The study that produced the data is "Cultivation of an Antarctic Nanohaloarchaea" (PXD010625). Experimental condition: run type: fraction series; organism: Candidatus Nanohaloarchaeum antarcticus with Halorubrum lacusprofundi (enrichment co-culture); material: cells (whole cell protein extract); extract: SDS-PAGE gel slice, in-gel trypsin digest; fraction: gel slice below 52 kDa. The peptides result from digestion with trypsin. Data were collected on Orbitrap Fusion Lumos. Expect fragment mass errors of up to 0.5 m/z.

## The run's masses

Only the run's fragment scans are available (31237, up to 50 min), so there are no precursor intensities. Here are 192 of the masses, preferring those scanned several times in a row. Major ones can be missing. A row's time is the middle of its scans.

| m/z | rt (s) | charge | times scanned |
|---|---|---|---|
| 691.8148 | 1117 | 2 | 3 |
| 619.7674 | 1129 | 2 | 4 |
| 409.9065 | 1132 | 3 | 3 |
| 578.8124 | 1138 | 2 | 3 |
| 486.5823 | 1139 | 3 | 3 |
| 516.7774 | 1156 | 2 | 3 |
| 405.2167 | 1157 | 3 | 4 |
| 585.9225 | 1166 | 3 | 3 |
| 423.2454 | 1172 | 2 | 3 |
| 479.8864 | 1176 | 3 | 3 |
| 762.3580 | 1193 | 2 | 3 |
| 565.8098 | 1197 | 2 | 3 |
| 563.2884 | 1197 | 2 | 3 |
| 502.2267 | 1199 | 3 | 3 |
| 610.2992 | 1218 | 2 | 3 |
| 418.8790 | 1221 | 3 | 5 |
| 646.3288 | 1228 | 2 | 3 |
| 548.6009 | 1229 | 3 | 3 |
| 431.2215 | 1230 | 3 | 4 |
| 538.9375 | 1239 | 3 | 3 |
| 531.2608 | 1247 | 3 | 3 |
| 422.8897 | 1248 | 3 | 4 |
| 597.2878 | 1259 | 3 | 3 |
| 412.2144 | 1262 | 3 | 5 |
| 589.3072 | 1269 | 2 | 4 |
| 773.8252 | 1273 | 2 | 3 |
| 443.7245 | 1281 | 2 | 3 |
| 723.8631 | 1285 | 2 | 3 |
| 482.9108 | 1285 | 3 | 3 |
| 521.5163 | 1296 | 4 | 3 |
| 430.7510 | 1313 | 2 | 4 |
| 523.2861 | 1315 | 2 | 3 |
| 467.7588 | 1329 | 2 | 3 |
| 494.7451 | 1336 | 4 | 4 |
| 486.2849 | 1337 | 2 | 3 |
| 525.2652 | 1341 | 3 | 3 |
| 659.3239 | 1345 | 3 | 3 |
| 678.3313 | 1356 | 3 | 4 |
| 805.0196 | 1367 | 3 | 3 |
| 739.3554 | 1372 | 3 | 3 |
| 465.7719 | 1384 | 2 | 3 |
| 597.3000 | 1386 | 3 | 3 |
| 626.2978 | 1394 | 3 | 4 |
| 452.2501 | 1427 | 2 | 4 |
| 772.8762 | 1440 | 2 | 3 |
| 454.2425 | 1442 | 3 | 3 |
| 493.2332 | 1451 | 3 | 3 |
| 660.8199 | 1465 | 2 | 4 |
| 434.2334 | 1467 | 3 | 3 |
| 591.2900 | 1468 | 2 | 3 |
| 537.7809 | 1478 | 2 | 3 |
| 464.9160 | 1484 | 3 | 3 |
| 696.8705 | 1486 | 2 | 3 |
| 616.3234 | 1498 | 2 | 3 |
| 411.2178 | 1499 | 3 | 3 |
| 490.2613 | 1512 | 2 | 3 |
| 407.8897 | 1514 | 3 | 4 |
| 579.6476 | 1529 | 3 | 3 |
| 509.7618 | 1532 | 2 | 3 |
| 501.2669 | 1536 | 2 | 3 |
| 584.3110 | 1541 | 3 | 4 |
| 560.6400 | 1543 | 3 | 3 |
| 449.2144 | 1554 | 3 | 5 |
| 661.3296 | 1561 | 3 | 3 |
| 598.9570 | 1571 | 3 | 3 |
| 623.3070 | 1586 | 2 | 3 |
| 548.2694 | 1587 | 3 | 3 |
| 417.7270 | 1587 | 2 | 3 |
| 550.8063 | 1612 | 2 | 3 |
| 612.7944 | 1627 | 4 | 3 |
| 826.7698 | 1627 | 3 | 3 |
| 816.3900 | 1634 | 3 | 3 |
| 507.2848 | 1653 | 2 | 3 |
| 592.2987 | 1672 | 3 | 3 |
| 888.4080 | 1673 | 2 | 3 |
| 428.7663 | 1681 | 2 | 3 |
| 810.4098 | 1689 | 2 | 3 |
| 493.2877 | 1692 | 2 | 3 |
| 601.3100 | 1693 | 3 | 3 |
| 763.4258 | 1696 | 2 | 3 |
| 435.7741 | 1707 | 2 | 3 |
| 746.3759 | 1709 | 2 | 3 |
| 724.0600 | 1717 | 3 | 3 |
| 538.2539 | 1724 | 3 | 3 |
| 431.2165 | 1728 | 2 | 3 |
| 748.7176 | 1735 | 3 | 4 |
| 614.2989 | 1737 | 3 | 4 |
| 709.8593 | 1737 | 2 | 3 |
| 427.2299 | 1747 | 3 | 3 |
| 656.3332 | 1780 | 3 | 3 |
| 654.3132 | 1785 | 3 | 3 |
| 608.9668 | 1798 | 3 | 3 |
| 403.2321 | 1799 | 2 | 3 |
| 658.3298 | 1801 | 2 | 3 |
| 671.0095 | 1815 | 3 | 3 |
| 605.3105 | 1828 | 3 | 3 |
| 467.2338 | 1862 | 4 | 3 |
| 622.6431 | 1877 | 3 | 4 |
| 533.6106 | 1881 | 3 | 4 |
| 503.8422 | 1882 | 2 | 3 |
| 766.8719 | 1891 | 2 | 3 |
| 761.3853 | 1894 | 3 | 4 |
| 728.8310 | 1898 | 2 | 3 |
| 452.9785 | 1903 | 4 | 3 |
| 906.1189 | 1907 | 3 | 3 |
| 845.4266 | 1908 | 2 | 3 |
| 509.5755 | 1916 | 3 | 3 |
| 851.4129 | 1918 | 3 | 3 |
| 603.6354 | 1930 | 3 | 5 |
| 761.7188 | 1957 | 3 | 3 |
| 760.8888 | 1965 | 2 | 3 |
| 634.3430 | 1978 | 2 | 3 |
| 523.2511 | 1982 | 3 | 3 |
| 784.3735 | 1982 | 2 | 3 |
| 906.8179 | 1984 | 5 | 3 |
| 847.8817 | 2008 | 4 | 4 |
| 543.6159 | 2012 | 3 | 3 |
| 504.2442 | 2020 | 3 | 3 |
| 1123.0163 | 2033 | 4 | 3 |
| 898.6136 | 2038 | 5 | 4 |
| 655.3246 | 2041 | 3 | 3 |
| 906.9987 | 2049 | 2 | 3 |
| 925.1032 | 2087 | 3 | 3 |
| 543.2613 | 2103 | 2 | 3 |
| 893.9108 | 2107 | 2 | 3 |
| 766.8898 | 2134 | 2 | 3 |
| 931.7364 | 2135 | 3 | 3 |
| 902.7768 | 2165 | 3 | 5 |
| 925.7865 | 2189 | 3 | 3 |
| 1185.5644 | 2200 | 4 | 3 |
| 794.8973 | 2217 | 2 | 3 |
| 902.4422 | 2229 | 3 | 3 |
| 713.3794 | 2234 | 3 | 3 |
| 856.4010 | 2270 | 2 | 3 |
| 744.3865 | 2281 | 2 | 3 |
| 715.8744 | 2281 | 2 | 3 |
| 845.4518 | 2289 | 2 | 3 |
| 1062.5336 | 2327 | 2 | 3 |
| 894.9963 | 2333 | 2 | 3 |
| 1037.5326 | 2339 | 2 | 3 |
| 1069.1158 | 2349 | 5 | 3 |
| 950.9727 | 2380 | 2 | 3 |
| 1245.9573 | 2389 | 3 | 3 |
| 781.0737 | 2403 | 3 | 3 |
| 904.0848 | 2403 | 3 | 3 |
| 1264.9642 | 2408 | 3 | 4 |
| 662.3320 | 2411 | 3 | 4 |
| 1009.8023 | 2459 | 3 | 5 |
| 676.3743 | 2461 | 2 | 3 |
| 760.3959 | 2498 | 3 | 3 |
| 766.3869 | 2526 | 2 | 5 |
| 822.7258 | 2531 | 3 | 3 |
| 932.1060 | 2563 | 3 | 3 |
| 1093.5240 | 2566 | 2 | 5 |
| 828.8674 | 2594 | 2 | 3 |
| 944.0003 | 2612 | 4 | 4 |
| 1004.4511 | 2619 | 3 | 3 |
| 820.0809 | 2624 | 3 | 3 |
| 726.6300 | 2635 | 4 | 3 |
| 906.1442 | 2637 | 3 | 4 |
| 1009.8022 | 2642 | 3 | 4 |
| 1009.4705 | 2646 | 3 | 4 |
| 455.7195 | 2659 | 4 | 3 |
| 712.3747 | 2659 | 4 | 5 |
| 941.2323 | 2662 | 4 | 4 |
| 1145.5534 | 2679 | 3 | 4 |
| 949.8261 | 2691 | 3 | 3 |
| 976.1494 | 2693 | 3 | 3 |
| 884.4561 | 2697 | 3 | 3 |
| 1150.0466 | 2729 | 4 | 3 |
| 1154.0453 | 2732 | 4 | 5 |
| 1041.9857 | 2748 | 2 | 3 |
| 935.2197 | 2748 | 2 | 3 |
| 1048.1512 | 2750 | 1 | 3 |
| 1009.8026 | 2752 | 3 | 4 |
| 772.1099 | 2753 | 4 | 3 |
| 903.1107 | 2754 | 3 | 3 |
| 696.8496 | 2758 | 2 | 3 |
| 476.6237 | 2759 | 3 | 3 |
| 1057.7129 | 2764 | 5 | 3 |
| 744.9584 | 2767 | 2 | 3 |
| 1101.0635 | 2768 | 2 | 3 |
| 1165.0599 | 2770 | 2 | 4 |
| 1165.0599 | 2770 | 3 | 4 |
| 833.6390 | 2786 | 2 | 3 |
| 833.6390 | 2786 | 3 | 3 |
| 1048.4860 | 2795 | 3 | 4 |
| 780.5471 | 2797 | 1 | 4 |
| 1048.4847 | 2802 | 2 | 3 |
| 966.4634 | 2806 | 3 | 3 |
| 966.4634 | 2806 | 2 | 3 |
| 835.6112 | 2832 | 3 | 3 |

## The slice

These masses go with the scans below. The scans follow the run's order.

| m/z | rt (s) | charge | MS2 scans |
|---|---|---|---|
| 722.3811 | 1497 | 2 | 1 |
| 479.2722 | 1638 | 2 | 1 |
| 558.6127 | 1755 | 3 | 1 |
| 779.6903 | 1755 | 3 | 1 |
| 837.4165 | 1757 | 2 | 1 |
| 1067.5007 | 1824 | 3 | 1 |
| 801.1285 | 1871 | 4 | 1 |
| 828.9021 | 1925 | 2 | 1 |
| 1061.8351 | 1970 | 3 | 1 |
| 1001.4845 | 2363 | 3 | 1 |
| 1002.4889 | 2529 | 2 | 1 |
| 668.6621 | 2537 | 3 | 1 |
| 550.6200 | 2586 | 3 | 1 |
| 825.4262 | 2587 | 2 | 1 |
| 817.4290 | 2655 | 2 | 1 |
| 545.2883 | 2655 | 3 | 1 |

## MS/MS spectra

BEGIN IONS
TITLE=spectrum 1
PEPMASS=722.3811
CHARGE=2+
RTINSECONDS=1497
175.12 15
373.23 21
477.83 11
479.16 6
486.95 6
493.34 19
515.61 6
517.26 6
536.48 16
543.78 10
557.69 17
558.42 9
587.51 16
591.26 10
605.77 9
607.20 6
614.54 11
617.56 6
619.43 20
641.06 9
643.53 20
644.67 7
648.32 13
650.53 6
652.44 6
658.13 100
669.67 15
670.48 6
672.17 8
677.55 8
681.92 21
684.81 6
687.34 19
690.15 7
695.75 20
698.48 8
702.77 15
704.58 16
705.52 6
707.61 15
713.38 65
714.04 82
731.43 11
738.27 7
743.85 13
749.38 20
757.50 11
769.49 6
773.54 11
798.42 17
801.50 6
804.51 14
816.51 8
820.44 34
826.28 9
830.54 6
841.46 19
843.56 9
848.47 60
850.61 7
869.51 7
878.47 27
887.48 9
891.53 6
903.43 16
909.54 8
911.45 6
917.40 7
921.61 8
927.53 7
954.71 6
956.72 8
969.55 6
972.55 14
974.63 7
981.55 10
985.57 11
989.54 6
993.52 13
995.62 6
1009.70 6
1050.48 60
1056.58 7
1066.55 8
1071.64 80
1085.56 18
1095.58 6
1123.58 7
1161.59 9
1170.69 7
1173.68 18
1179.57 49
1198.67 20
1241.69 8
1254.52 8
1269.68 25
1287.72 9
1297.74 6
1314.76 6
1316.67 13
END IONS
Peptide matches:
1. ESRPASENTLLAR, 99%
Peak labels: y1 175.12; b3 373.23; y10^2+ 536.48; y11^2+ 614.54; y12^2+ 658.13; y6 687.34; parent-H2O^2+ 713.38; b7 757.50; y7 816.51; y8 903.43; b9 972.55; y9 974.63; y10 1071.64; b10 1085.56; a11 1170.69; b11 1198.67; a12 1241.69; b12 1269.68; y12-NH3 1297.74; y12 1314.76

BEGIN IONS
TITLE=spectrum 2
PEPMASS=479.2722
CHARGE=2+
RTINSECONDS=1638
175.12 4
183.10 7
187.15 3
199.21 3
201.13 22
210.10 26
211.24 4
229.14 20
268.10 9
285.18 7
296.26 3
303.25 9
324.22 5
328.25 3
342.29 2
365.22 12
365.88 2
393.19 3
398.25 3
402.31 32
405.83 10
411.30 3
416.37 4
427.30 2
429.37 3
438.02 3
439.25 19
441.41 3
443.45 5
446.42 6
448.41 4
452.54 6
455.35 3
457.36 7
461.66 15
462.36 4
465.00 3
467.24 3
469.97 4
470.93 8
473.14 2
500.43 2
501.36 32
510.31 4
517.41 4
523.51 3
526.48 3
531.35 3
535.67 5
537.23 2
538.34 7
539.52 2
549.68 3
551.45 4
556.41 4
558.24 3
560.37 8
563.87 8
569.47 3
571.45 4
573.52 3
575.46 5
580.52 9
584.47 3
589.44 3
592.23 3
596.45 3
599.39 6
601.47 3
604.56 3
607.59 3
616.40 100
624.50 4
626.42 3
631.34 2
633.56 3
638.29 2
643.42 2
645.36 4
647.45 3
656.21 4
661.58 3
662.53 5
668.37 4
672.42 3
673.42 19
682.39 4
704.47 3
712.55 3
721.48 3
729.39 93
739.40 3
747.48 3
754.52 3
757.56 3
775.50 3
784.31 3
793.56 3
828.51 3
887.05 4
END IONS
Peptide matches:
1. EVIDVVQR, 99%
Peak labels: y1 175.12; a2 201.13; b2 229.14; y2-H2O 285.18; y2 303.25; b3-H2O 324.22; b3 342.29; y6^2+ 365.22; y3 402.31; y7-H2O^2+ 405.83; b4-H2O 439.25; b4 457.36; y4 501.36; b5-H2O 538.34; b5-H2O isotope 539.52; b5 556.41; y5-NH3 599.39; y5 616.40; y6 729.39; y7 828.51

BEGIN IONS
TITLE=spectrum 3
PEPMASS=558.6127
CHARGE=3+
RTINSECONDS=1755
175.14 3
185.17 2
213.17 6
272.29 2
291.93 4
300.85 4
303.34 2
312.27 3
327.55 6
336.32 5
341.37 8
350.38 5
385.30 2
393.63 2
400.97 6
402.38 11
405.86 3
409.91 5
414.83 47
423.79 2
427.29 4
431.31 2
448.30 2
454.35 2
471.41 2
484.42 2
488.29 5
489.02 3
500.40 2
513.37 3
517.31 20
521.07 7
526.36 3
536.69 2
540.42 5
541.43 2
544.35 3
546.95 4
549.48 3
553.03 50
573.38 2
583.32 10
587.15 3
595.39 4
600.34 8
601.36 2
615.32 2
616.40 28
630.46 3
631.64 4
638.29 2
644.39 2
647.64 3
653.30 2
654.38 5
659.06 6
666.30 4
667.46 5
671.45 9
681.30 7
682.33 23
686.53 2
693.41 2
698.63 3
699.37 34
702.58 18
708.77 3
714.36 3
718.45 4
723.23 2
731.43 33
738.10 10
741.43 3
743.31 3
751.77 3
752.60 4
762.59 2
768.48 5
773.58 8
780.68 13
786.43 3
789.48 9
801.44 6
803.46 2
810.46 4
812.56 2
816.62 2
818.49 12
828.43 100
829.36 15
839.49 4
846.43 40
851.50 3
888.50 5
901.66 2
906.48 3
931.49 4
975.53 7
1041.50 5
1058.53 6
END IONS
Peptide matches:
1. QADREVFPDVDVQR, 99%
Peak labels: y1 175.14; y3 402.38; y7^2+ 414.83; b7^2+ 423.79; y8^2+ 488.29; y4 517.31; parent-H2O^3+ 553.03; b5-NH3 583.32; b5 600.34; b5 isotope 601.36; y5 616.40; y11-H2O^2+ or a6 671.45; b6-NH3 682.33; b6 699.37; y6 731.43; y12^2+ 738.10; y13^2+ 773.58; a7 818.49; y7 828.43; y7 isotope 829.36; b7 846.43; y8 975.53; b9 1058.53

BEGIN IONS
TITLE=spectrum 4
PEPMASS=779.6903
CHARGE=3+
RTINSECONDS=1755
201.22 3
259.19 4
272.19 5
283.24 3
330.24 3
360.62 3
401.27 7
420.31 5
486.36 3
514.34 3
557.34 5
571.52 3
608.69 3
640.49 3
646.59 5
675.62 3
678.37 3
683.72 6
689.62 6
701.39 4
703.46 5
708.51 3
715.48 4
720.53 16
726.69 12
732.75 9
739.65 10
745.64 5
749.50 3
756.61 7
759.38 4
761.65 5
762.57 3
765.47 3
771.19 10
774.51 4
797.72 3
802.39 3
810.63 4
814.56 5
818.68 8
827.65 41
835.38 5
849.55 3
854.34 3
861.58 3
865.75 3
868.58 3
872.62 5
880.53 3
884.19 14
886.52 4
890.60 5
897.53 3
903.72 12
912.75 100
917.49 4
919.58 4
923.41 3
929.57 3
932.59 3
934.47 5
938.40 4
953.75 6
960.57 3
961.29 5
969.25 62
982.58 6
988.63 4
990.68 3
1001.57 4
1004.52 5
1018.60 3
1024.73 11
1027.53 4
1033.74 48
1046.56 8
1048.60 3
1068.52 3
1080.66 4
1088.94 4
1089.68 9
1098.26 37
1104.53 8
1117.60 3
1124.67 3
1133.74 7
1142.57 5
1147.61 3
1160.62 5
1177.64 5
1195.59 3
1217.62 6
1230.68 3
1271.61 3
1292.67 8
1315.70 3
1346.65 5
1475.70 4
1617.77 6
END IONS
Peptide matches:
1. AAEELGLPREEC(cam)FDYHSSAR, 99%
Peak labels: b3 272.19; b4 401.27; y4 420.31; b5 514.34; y5 557.34; b6 571.52; y6 720.53; y18-H2O^3+ 726.69; y18^3+ 732.75; y13^2+ 827.65; y7 835.38; y14^2+ 884.19; y15-H2O^2+ 903.72; y15^2+ 912.75; b9-H2O 919.58; y16^2+ 969.25; y8 982.58; y17-H2O^2+ 1024.73; y17^2+ 1033.74; b18^2+ 1046.56; y18^2+ 1098.26; y19^2+ 1133.74; y9 1142.57; b11 1195.59; y10 1271.61; b14 1617.77

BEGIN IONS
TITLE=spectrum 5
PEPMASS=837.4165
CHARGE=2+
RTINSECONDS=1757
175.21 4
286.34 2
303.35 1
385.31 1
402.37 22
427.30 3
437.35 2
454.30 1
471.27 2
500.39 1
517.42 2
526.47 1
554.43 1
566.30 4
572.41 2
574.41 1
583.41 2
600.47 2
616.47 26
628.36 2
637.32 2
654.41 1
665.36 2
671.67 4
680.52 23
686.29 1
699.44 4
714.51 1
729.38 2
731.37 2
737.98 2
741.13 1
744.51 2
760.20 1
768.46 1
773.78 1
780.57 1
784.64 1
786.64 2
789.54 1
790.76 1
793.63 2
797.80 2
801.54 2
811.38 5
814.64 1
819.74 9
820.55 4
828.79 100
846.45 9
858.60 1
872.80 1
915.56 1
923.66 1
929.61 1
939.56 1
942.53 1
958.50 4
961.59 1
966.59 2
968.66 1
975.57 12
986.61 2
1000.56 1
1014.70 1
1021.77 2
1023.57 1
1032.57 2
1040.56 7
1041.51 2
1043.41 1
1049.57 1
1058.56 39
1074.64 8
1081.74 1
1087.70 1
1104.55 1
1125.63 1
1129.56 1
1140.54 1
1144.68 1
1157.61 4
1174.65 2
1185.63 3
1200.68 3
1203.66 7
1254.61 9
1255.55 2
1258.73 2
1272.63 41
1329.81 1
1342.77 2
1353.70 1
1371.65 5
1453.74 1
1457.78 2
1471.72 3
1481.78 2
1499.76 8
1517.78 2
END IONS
The same neutral mass as scan 3, in a different charge state and at about the same time. Recurring here: that scan's b6, b7, b9, y1, y3, y5, y6 and y8.
Peptide matches:
1. QADREVFPDVDVQR, 99%
Peak labels: y1 175.21; y2-NH3 286.34; y3 402.37; b4 471.27; b5 600.47; y5 616.47; y11^2+ 680.52; b6 699.44; y6 731.37; y7-NH3 811.38; parent-H2O^2+ 828.79; b7 846.45; y8-NH3 958.50; y8 975.57; b9-H2O 1040.56; b9 1058.56; y9 1074.64; b10 1157.61; y10-H2O 1185.63; y10 1203.66; b11-H2O 1254.61; b11 1272.63; b12 1371.65; y12-NH3 1457.78; a13 1471.72; b13-H2O 1481.78; b13 1499.76

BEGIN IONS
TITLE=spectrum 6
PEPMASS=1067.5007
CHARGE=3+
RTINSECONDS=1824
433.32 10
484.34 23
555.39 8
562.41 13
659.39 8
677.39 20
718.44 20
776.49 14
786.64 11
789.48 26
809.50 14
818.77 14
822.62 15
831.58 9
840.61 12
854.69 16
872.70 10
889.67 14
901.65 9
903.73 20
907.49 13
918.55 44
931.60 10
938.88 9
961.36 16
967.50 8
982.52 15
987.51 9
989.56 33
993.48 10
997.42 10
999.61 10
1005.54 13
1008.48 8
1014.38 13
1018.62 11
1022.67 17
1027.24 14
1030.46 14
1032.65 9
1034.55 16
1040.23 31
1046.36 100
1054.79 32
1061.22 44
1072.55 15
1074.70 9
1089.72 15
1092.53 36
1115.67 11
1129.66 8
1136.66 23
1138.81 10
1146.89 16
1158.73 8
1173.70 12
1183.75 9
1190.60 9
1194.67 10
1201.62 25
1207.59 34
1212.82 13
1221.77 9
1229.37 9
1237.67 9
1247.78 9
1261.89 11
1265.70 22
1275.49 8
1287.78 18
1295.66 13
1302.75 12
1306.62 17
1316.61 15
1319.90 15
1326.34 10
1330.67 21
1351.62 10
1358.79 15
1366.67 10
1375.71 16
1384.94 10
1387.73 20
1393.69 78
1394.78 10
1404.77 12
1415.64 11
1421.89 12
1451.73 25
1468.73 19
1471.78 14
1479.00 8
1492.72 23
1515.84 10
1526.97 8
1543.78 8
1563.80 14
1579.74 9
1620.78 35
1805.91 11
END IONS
Peptide matches:
1. RIVDAYAEAM(ox)EEGKGAVSVDGQMVDEATNK at M+1, 99%
Peak labels: y4 433.32; b4 484.34; b5 555.39; y5 562.41; y6 677.39; b6 718.44; y7 776.49; b7 789.48; b16^2+ 854.69; y18^2+ 903.73; y8 907.49; b8 918.55; b9 989.56; y20^2+ 1032.65; b20^2+ 1054.79; parent-H2O^3+ 1061.22; y10 1092.53; b10 1136.66; y11-NH3 1190.60; y11 1207.59; b23^2+ 1212.82; a11 1237.67; b11 1265.70; y12 1306.62; b25^2+ 1319.90; y26^2+ 1358.79; a12 1366.67; y13 1393.69; b13 1451.73; y14 1492.72; y15 1563.80; b14 1579.74; y16 1620.78; y18 1805.91

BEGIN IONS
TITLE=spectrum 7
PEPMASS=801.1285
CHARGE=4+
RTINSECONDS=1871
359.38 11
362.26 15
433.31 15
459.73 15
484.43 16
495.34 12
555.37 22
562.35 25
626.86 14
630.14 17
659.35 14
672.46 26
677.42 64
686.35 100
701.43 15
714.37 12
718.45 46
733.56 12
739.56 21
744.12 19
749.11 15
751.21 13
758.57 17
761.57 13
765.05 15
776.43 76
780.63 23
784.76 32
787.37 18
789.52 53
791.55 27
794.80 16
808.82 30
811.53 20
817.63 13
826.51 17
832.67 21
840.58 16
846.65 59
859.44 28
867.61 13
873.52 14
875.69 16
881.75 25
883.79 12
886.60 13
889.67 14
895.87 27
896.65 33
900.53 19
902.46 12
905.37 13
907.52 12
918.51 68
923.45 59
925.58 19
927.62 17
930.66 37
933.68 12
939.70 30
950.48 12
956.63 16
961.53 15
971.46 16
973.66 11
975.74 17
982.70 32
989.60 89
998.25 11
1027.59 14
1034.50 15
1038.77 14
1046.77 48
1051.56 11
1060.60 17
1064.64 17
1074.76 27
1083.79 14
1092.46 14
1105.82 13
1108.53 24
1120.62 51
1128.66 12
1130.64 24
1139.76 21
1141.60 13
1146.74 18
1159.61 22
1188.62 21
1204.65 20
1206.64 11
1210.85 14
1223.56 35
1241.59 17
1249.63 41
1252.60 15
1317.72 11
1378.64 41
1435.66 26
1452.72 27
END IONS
Peptide matches:
1. RIVDAYAEAMEEGKGAVSVDGQM(ox)VDEATNK at M+2, 99%
Peak labels: y3 362.26; y4 433.31; b4 484.43; b9^2+ 495.34; b5 555.37; y5 562.35; y6-H2O 659.35; y6 677.42; b6-NH3 701.43; b6 718.45; y7 776.43; b7 789.52; b23^3+ 808.82; b16^2+ 846.65; b8-H2O 900.53; b8 918.51; y8 923.45; b18-H2O^2+ 930.66; b18^2+ 939.70; a9 961.53; b9 989.60; y9-NH3 1034.50; b20^2+ 1046.77; y9 1051.56; y10 1108.53; b10 1120.62; y22^2+ 1141.60; y11 1223.56; y24^2+ 1241.59; b11 1249.63; b12 1378.64; b13 1435.66

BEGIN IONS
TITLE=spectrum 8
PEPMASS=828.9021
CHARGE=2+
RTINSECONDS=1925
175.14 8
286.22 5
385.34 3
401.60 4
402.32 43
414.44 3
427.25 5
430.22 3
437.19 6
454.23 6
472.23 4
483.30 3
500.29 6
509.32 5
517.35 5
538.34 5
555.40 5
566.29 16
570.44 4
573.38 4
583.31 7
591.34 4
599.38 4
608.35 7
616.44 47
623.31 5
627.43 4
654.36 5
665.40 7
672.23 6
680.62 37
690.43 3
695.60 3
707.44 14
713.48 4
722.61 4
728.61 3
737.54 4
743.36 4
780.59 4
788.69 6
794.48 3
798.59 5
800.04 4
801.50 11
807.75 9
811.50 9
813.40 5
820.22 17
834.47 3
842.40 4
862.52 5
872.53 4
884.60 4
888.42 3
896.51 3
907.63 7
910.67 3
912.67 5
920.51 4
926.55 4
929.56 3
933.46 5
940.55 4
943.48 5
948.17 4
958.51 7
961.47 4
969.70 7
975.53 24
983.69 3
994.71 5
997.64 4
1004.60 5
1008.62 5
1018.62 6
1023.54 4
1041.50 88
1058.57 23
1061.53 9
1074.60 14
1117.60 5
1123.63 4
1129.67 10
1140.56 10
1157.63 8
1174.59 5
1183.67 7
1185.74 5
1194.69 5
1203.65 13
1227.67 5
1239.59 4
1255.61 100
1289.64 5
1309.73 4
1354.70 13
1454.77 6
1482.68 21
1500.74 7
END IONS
Against scan 3, this peptide measures about 17.03 Da lighter. The peaks in common include scan 3's y1, y3, y4, y5 and y8. Shifted by that mass: that scan's b5 to 583.31, b9 to 1041.50.
Peptide matches:
1. (pyro)-QADREVFPDVDVQR, 99%
Peak labels: y1 175.14; y2-NH3 286.22; y3-NH3 385.34; y3 402.32; b4-NH3 437.19; b4 454.23; y4-NH3 500.29; y4 517.35; b5-NH3 566.29; b5 583.31; y5-NH3 599.38; y5 616.44; a6 654.36; b6-NH3 665.40; y11^2+ 680.62; y6-H2O 713.48; a7 801.50; b7-H2O or y7-NH3 811.50; parent-H2O^2+ 820.22; b8 926.55; y8-NH3 958.51; y8 975.53; b9-H2O 1023.54; b9 1041.50; y9 1074.60; b10-NH3 1123.63; b10 1140.56; y10 1203.65; b11 1255.61; b12 1354.70; a13 1454.77; b13 1482.68

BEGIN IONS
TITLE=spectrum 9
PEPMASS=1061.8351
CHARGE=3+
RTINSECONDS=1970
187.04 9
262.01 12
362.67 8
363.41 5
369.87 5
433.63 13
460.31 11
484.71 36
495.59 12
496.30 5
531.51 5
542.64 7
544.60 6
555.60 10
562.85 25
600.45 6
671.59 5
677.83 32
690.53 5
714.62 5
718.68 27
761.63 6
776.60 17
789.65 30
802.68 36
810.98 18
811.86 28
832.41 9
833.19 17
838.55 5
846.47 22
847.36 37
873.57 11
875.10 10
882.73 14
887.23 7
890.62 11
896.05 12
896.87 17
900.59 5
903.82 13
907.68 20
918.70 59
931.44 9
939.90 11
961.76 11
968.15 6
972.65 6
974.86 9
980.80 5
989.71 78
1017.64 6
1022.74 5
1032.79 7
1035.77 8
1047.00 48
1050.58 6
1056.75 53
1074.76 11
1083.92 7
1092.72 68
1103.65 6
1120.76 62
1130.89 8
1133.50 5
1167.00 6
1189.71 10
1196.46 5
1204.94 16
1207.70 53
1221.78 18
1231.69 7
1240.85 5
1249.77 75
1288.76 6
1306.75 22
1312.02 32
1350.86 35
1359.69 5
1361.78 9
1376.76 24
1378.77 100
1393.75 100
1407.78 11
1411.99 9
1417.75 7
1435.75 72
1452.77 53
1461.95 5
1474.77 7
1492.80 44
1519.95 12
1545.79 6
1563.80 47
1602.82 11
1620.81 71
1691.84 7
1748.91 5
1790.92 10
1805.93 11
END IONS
Peptide matches:
1. RIVDAYAEAMEEGKGAVSVDGQMVDEATNK, 99%
Peak labels: y4 433.63; b9^2+ 495.59; b5 555.60; b6 or b13^2+ 718.68; a7 761.63; y7 776.60; b7 789.65; y16^2+ or b15^2+ 810.98; b16^2+ 846.47; y17^2+ or b25^3+ 875.10; b17-H2O^2+ 887.23; y8-NH3 or a8 890.62; b17^2+ 896.05; b8-H2O 900.59; y18^2+ 903.82; y8 907.68; b8 918.70; b18^2+ 939.90; a9 961.76; y19^2+ 968.15; b9 989.71; y9-H2O 1017.64; y20^2+ 1032.79; y9 1035.77; b20^2+ 1047.00; y10 1092.72; b10-NH3 1103.65; b10 1120.76; b23^2+ 1204.94; y11 1207.70; a11 1221.78; b11-H2O 1231.69; b11 1249.77; y12-H2O 1288.76; y12 1306.75; b25^2+ 1312.02; y26^2+ 1350.86; b12-NH3 1361.78; b12 1378.77; y13 1393.75; a13 1407.78; b27^2+ 1411.99; b13-H2O 1417.75; b13 1435.75; y14-H2O 1474.77; y14 1492.80; y15 or b14 1563.80; y16-H2O or b15-H2O 1602.82; y16 or b15 1620.81; b16 1691.84; y17 1748.91; b17 1790.92; y18 1805.93

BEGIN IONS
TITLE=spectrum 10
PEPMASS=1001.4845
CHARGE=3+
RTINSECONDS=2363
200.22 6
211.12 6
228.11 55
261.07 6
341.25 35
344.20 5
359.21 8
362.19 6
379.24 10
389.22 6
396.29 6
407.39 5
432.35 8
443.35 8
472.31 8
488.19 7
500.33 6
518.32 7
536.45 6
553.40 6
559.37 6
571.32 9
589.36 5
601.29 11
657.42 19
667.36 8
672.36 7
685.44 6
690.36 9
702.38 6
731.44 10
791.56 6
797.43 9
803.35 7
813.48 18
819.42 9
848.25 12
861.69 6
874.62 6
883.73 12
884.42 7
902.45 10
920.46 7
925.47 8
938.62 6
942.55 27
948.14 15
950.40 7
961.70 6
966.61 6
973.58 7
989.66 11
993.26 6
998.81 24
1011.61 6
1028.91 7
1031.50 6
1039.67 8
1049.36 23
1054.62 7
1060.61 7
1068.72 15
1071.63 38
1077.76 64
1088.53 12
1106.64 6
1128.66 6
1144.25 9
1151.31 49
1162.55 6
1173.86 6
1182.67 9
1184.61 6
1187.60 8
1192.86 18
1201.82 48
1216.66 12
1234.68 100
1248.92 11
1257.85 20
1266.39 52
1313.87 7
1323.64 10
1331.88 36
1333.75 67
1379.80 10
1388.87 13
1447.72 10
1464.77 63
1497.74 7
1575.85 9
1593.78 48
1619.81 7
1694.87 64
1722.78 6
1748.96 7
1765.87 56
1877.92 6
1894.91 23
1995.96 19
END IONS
Peptide matches:
1. LNLMETFGTTEATEMVYEERPQWVK, 99%
Peak labels: a2 200.22; b2-NH3 211.12; b2 228.11; b3 341.25; y6^2+ 407.39; y3 432.35; b4 472.31; y8^2+ 536.45; b5 601.29; y5 657.42; y10^2+ 667.36; b6-NH3 685.44; b6 702.38; y12^2+ 797.43; y6 813.48; y13^2+ 848.25; y14-H2O^2+ 874.62; y14^2+ 883.73; y7 942.55; y15^2+ 948.14; b17^2+ 966.61; y16-H2O^2+ 989.66; y16^2+ 998.81; y17^2+ 1049.36; y8-NH3 1054.62; y18-H2O^2+ 1068.72; y8 1071.63; y18^2+ 1077.76; y19^2+ 1151.31; b20^2+ 1173.86; y20^2+ 1201.82; y9-H2O 1216.66; y9 1234.68; y21^2+ 1266.39; y22^2+ 1331.88; y10 1333.75; y11-NH3 1447.72; y11 1464.77; y12 1593.78; y13 1694.87; y14-NH3 1748.96; y14 1765.87; y15-NH3 1877.92; y15 1894.91; y16 1995.96

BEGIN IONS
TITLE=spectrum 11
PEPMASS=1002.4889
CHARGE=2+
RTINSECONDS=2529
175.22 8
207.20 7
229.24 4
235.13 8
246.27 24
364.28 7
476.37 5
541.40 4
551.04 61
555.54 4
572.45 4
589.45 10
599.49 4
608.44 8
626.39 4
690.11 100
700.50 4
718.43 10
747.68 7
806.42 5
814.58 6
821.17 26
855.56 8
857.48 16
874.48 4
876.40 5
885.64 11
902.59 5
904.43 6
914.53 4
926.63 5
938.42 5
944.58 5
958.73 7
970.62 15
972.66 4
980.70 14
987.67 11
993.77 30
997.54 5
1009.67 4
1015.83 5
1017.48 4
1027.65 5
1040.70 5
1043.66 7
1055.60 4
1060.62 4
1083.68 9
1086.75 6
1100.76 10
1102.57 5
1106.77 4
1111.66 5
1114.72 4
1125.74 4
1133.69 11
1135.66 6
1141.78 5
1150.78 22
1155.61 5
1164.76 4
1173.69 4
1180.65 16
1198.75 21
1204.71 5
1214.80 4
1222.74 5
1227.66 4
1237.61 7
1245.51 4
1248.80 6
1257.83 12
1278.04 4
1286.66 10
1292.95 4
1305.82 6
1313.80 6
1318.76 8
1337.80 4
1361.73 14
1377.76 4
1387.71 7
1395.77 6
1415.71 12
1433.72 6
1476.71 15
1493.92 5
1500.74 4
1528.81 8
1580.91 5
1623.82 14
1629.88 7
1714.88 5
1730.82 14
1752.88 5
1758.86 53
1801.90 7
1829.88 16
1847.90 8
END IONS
Peptide matches:
1. SFEFDYDLLRELTEAR, 99%
Peak labels: y1 175.22; a2 207.20; y2-NH3 229.24; b2 235.13; y2 246.27; b3 364.28; y4 476.37; y9^2+ 551.04; y5-NH3 572.45; y5 589.45; b5 626.39; y11^2+ 690.11; y6-H2O 700.50; y6 718.43; y13^2+ 821.17; y7-NH3 857.48; y7 874.48; a7 876.40; y14^2+ 885.64; b7 904.43; y8-NH3 970.62; y8 987.67; parent-H2O^2+ 993.77; b8 1017.48; y9-NH3 1083.68; y9 1100.76; a9 1102.57; y10-NH3 1198.75; b10 1286.66; y11-NH3 1361.73; a11 1387.71; b11 1415.71; y12-NH3 1476.71; y12 1493.92; a12 1500.74; b12 1528.81; y13-NH3 1623.82; b13 1629.88; a14 1730.82; y14-NH3 1752.88; b14 1758.86; a15 1801.90; b15 1829.88

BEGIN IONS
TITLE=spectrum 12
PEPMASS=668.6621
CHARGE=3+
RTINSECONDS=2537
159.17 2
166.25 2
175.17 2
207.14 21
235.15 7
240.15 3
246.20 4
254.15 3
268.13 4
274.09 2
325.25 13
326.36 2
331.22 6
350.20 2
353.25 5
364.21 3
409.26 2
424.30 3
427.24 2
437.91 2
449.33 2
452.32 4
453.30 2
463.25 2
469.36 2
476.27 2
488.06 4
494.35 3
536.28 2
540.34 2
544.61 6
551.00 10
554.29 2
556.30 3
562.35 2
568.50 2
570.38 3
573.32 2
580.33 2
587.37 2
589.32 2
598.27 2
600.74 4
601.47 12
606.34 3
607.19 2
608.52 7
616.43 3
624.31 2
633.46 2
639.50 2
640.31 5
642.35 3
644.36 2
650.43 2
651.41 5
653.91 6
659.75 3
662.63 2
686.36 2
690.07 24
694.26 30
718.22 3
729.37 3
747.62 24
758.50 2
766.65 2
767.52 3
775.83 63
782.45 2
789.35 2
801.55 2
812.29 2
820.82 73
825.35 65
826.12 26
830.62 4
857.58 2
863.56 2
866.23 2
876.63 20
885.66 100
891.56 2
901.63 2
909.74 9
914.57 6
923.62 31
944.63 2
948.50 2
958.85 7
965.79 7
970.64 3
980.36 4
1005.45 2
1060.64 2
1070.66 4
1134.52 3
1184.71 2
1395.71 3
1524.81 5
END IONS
Same neutral mass as scan 11, at another charge and at about the same time. The peaks in common include scan 11's b2, b3, y1, y2, y9^2+, y11^2+, y13^2+ and y14^2+.
Peptide matches:
1. SFEFDYDLLRELTEAR, 99%
Peak labels: y1 175.17; a2 207.14; b2 235.15; y2 246.20; b3 364.21; y8^2+ 494.35; y9^2+ 551.00; y10^2+ 608.52; y11^2+ 690.07; y12^2+ 747.62; y13^2+ 820.82; y14-H2O^2+ 876.63; y14^2+ 885.66

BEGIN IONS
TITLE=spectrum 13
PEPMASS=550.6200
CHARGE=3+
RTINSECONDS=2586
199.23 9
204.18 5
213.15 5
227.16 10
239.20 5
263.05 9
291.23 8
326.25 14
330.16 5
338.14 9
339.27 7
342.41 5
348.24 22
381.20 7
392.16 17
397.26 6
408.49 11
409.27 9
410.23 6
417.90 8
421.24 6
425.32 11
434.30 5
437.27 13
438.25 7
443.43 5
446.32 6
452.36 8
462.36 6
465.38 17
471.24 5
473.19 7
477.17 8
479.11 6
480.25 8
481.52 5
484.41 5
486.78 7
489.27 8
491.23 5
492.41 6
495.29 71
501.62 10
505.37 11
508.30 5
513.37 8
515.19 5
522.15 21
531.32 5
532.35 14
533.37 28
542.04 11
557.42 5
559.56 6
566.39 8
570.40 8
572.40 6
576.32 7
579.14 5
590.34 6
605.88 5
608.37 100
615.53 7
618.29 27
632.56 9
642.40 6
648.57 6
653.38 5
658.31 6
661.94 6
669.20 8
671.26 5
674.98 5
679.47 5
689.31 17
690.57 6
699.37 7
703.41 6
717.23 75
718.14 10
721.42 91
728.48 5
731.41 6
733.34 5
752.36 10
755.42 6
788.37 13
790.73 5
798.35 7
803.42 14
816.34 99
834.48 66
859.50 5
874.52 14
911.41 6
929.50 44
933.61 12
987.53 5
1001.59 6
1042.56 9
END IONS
Peptide matches:
1. M(ox)DEPEVVILLFGSGK, 99%
Peak labels: y2 204.18; b2 263.05; y3 291.23; y4-H2O 330.16; y4 348.24; b3 392.16; y8^2+ 417.90; b8^2+ 465.38; b4 489.27; y5 495.29; y6 608.37; b5 618.29; a6 689.31; b6 717.23; b6 isotope 718.14; y7 721.42; b14^2+ or y14^2+ 752.36; b7-H2O 798.35; b7 816.34; y8 834.48; b8-H2O 911.41; b8 929.50; y9 933.61; b9 1042.56

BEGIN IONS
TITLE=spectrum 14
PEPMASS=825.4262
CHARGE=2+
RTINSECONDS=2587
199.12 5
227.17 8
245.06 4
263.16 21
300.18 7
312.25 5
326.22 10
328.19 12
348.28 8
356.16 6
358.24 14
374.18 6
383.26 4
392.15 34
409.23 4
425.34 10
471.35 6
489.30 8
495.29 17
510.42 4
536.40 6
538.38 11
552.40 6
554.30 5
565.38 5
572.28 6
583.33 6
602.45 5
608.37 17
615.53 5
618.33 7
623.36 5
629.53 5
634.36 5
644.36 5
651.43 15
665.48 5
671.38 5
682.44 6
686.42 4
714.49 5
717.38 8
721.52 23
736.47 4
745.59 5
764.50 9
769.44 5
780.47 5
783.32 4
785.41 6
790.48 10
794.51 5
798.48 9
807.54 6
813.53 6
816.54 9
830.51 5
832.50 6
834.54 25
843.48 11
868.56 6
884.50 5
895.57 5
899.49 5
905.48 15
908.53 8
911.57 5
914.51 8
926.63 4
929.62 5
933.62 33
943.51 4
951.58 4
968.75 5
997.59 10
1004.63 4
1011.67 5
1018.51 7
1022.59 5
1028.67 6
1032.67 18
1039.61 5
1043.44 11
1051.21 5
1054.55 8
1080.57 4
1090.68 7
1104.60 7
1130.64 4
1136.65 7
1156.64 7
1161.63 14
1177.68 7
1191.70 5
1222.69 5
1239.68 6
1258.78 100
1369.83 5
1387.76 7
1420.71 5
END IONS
The same neutral mass as scan 13, in a different charge state and at about the same time. The peaks in common include that scan's b5, b6, y4, y5, y6, y7, y8 and y9.
Peptide matches:
1. M(ox)DEPEVVILLFGSGK, 99%
Peak labels: b2-H2O 245.06; b2 263.16; y4 348.28; b3-H2O 374.18; b3 392.15; b4 489.30; y5 495.29; y6 608.37; b5 618.33; b6 717.38; y7 721.52; b7-H2O 798.48; y8 834.54; y9 933.62; y10 1032.67; y11 1161.63; y12 1258.78; y13-H2O 1369.83; y13 1387.76

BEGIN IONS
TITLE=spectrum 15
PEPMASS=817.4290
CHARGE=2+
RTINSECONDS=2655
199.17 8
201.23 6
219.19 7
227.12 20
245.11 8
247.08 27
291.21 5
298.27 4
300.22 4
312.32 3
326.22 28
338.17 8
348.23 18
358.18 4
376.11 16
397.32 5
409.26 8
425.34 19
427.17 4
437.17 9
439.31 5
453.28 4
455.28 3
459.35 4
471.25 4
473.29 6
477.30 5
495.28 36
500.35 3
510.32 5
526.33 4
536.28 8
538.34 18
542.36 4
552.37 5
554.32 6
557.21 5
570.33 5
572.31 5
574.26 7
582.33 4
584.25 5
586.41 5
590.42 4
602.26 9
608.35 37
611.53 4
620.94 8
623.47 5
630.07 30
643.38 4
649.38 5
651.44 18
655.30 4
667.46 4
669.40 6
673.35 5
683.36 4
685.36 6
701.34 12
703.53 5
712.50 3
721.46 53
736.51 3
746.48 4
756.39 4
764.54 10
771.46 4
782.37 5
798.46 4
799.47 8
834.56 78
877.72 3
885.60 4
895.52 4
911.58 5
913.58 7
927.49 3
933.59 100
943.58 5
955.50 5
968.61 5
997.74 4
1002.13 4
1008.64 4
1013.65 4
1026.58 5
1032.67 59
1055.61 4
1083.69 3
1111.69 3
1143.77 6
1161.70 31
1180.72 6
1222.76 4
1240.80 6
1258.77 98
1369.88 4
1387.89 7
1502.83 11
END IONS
Against scan 14, the neutral mass is about 15.99 Da lighter. Shared peaks include scan 14's y6, y7, y8, y9, y10, y11, y12 and y13. Shifted by that mass: that scan's b2 to 247.08, b3 to 376.11, b4 to 473.29, b5 to 602.26, b6 to 701.34.
Peptide matches:
1. MDEPEVVILLFGSGK, 99%
Peak labels: a2 219.19; b2 247.08; y3 291.21; y4 348.23; b3-H2O 358.18; b3 376.11; b4-H2O 455.28; b4 473.29; y5-H2O 477.30; y5 495.28; a5 574.26; b5-H2O 584.25; y6-H2O 590.42; b5 602.26; y6 608.35; y12^2+ 630.07; a6 673.35; b6-H2O 683.36; b6 701.34; y7-H2O 703.53; y7 721.46; b7-H2O 782.37; y8 834.56; b8-H2O 895.52; b8 913.58; y9 933.59; b9 1026.58; y10 1032.67; y11-H2O 1143.77; y11 1161.70; y12-H2O 1240.80; y12 1258.77; y13-H2O 1369.88; y13 1387.89; y14 1502.83

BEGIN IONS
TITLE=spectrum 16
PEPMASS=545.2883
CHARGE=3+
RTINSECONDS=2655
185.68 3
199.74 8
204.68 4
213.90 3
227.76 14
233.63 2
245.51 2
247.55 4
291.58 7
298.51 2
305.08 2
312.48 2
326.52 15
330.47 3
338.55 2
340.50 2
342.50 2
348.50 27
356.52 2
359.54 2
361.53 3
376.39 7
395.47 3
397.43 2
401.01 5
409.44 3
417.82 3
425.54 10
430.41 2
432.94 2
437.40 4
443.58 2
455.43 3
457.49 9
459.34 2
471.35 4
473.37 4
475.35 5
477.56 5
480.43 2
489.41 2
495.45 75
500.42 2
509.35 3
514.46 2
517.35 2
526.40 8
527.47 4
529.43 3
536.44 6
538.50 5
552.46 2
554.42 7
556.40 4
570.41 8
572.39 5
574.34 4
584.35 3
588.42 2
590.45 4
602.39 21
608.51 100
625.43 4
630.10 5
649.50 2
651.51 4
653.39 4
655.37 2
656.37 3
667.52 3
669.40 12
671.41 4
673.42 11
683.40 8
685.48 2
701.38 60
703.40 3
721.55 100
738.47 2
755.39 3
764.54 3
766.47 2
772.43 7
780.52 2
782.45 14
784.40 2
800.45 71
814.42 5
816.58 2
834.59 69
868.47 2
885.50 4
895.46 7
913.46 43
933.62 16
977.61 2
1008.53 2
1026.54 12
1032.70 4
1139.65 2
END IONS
Same neutral mass as scan 15, at another charge and at about the same time. Shared peaks include scan 15's y4, y5, y6, y7, y8, y9, y10 and y12^2+.
Peptide matches:
1. MDEPEVVILLFGSGK, 99%
Peak labels: y4 348.50; y8^2+ 417.82; b8^2+ 457.49; b4 473.37; y5 495.45; b10^2+ 570.41; b5-H2O 584.35; y6-H2O 590.45; b5 602.39; y6 608.51; y12^2+ 630.10; a6 673.42; b6-H2O 683.40; b6 701.38; y7 721.55; b7-H2O 782.45; b7 800.45; y8 834.59; b8 913.46; y9 933.62; b9 1026.54; y10 1032.70

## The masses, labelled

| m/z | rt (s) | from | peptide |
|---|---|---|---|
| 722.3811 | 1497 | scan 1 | ESRPASENTLLAR |
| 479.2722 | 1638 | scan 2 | EVIDVVQR |
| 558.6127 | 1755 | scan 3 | QADREVFPDVDVQR |
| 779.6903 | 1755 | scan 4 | AAEELGLPREEC(cam)FDYHSSAR |
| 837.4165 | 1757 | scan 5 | QADREVFPDVDVQR |
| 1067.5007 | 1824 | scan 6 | RIVDAYAEAM(ox)EEGKGAVSVDGQMVDEATNK at M+1 |
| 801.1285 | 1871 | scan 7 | RIVDAYAEAMEEGKGAVSVDGQM(ox)VDEATNK at M+2 |
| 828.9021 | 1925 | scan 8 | (pyro)-QADREVFPDVDVQR |
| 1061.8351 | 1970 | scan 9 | RIVDAYAEAMEEGKGAVSVDGQMVDEATNK |
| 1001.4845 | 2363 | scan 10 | LNLMETFGTTEATEMVYEERPQWVK |
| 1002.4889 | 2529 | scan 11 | SFEFDYDLLRELTEAR |
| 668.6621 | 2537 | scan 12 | SFEFDYDLLRELTEAR |
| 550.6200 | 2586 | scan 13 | M(ox)DEPEVVILLFGSGK |
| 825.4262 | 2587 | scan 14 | M(ox)DEPEVVILLFGSGK |
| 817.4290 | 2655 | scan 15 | MDEPEVVILLFGSGK |
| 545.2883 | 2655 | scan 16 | MDEPEVVILLFGSGK |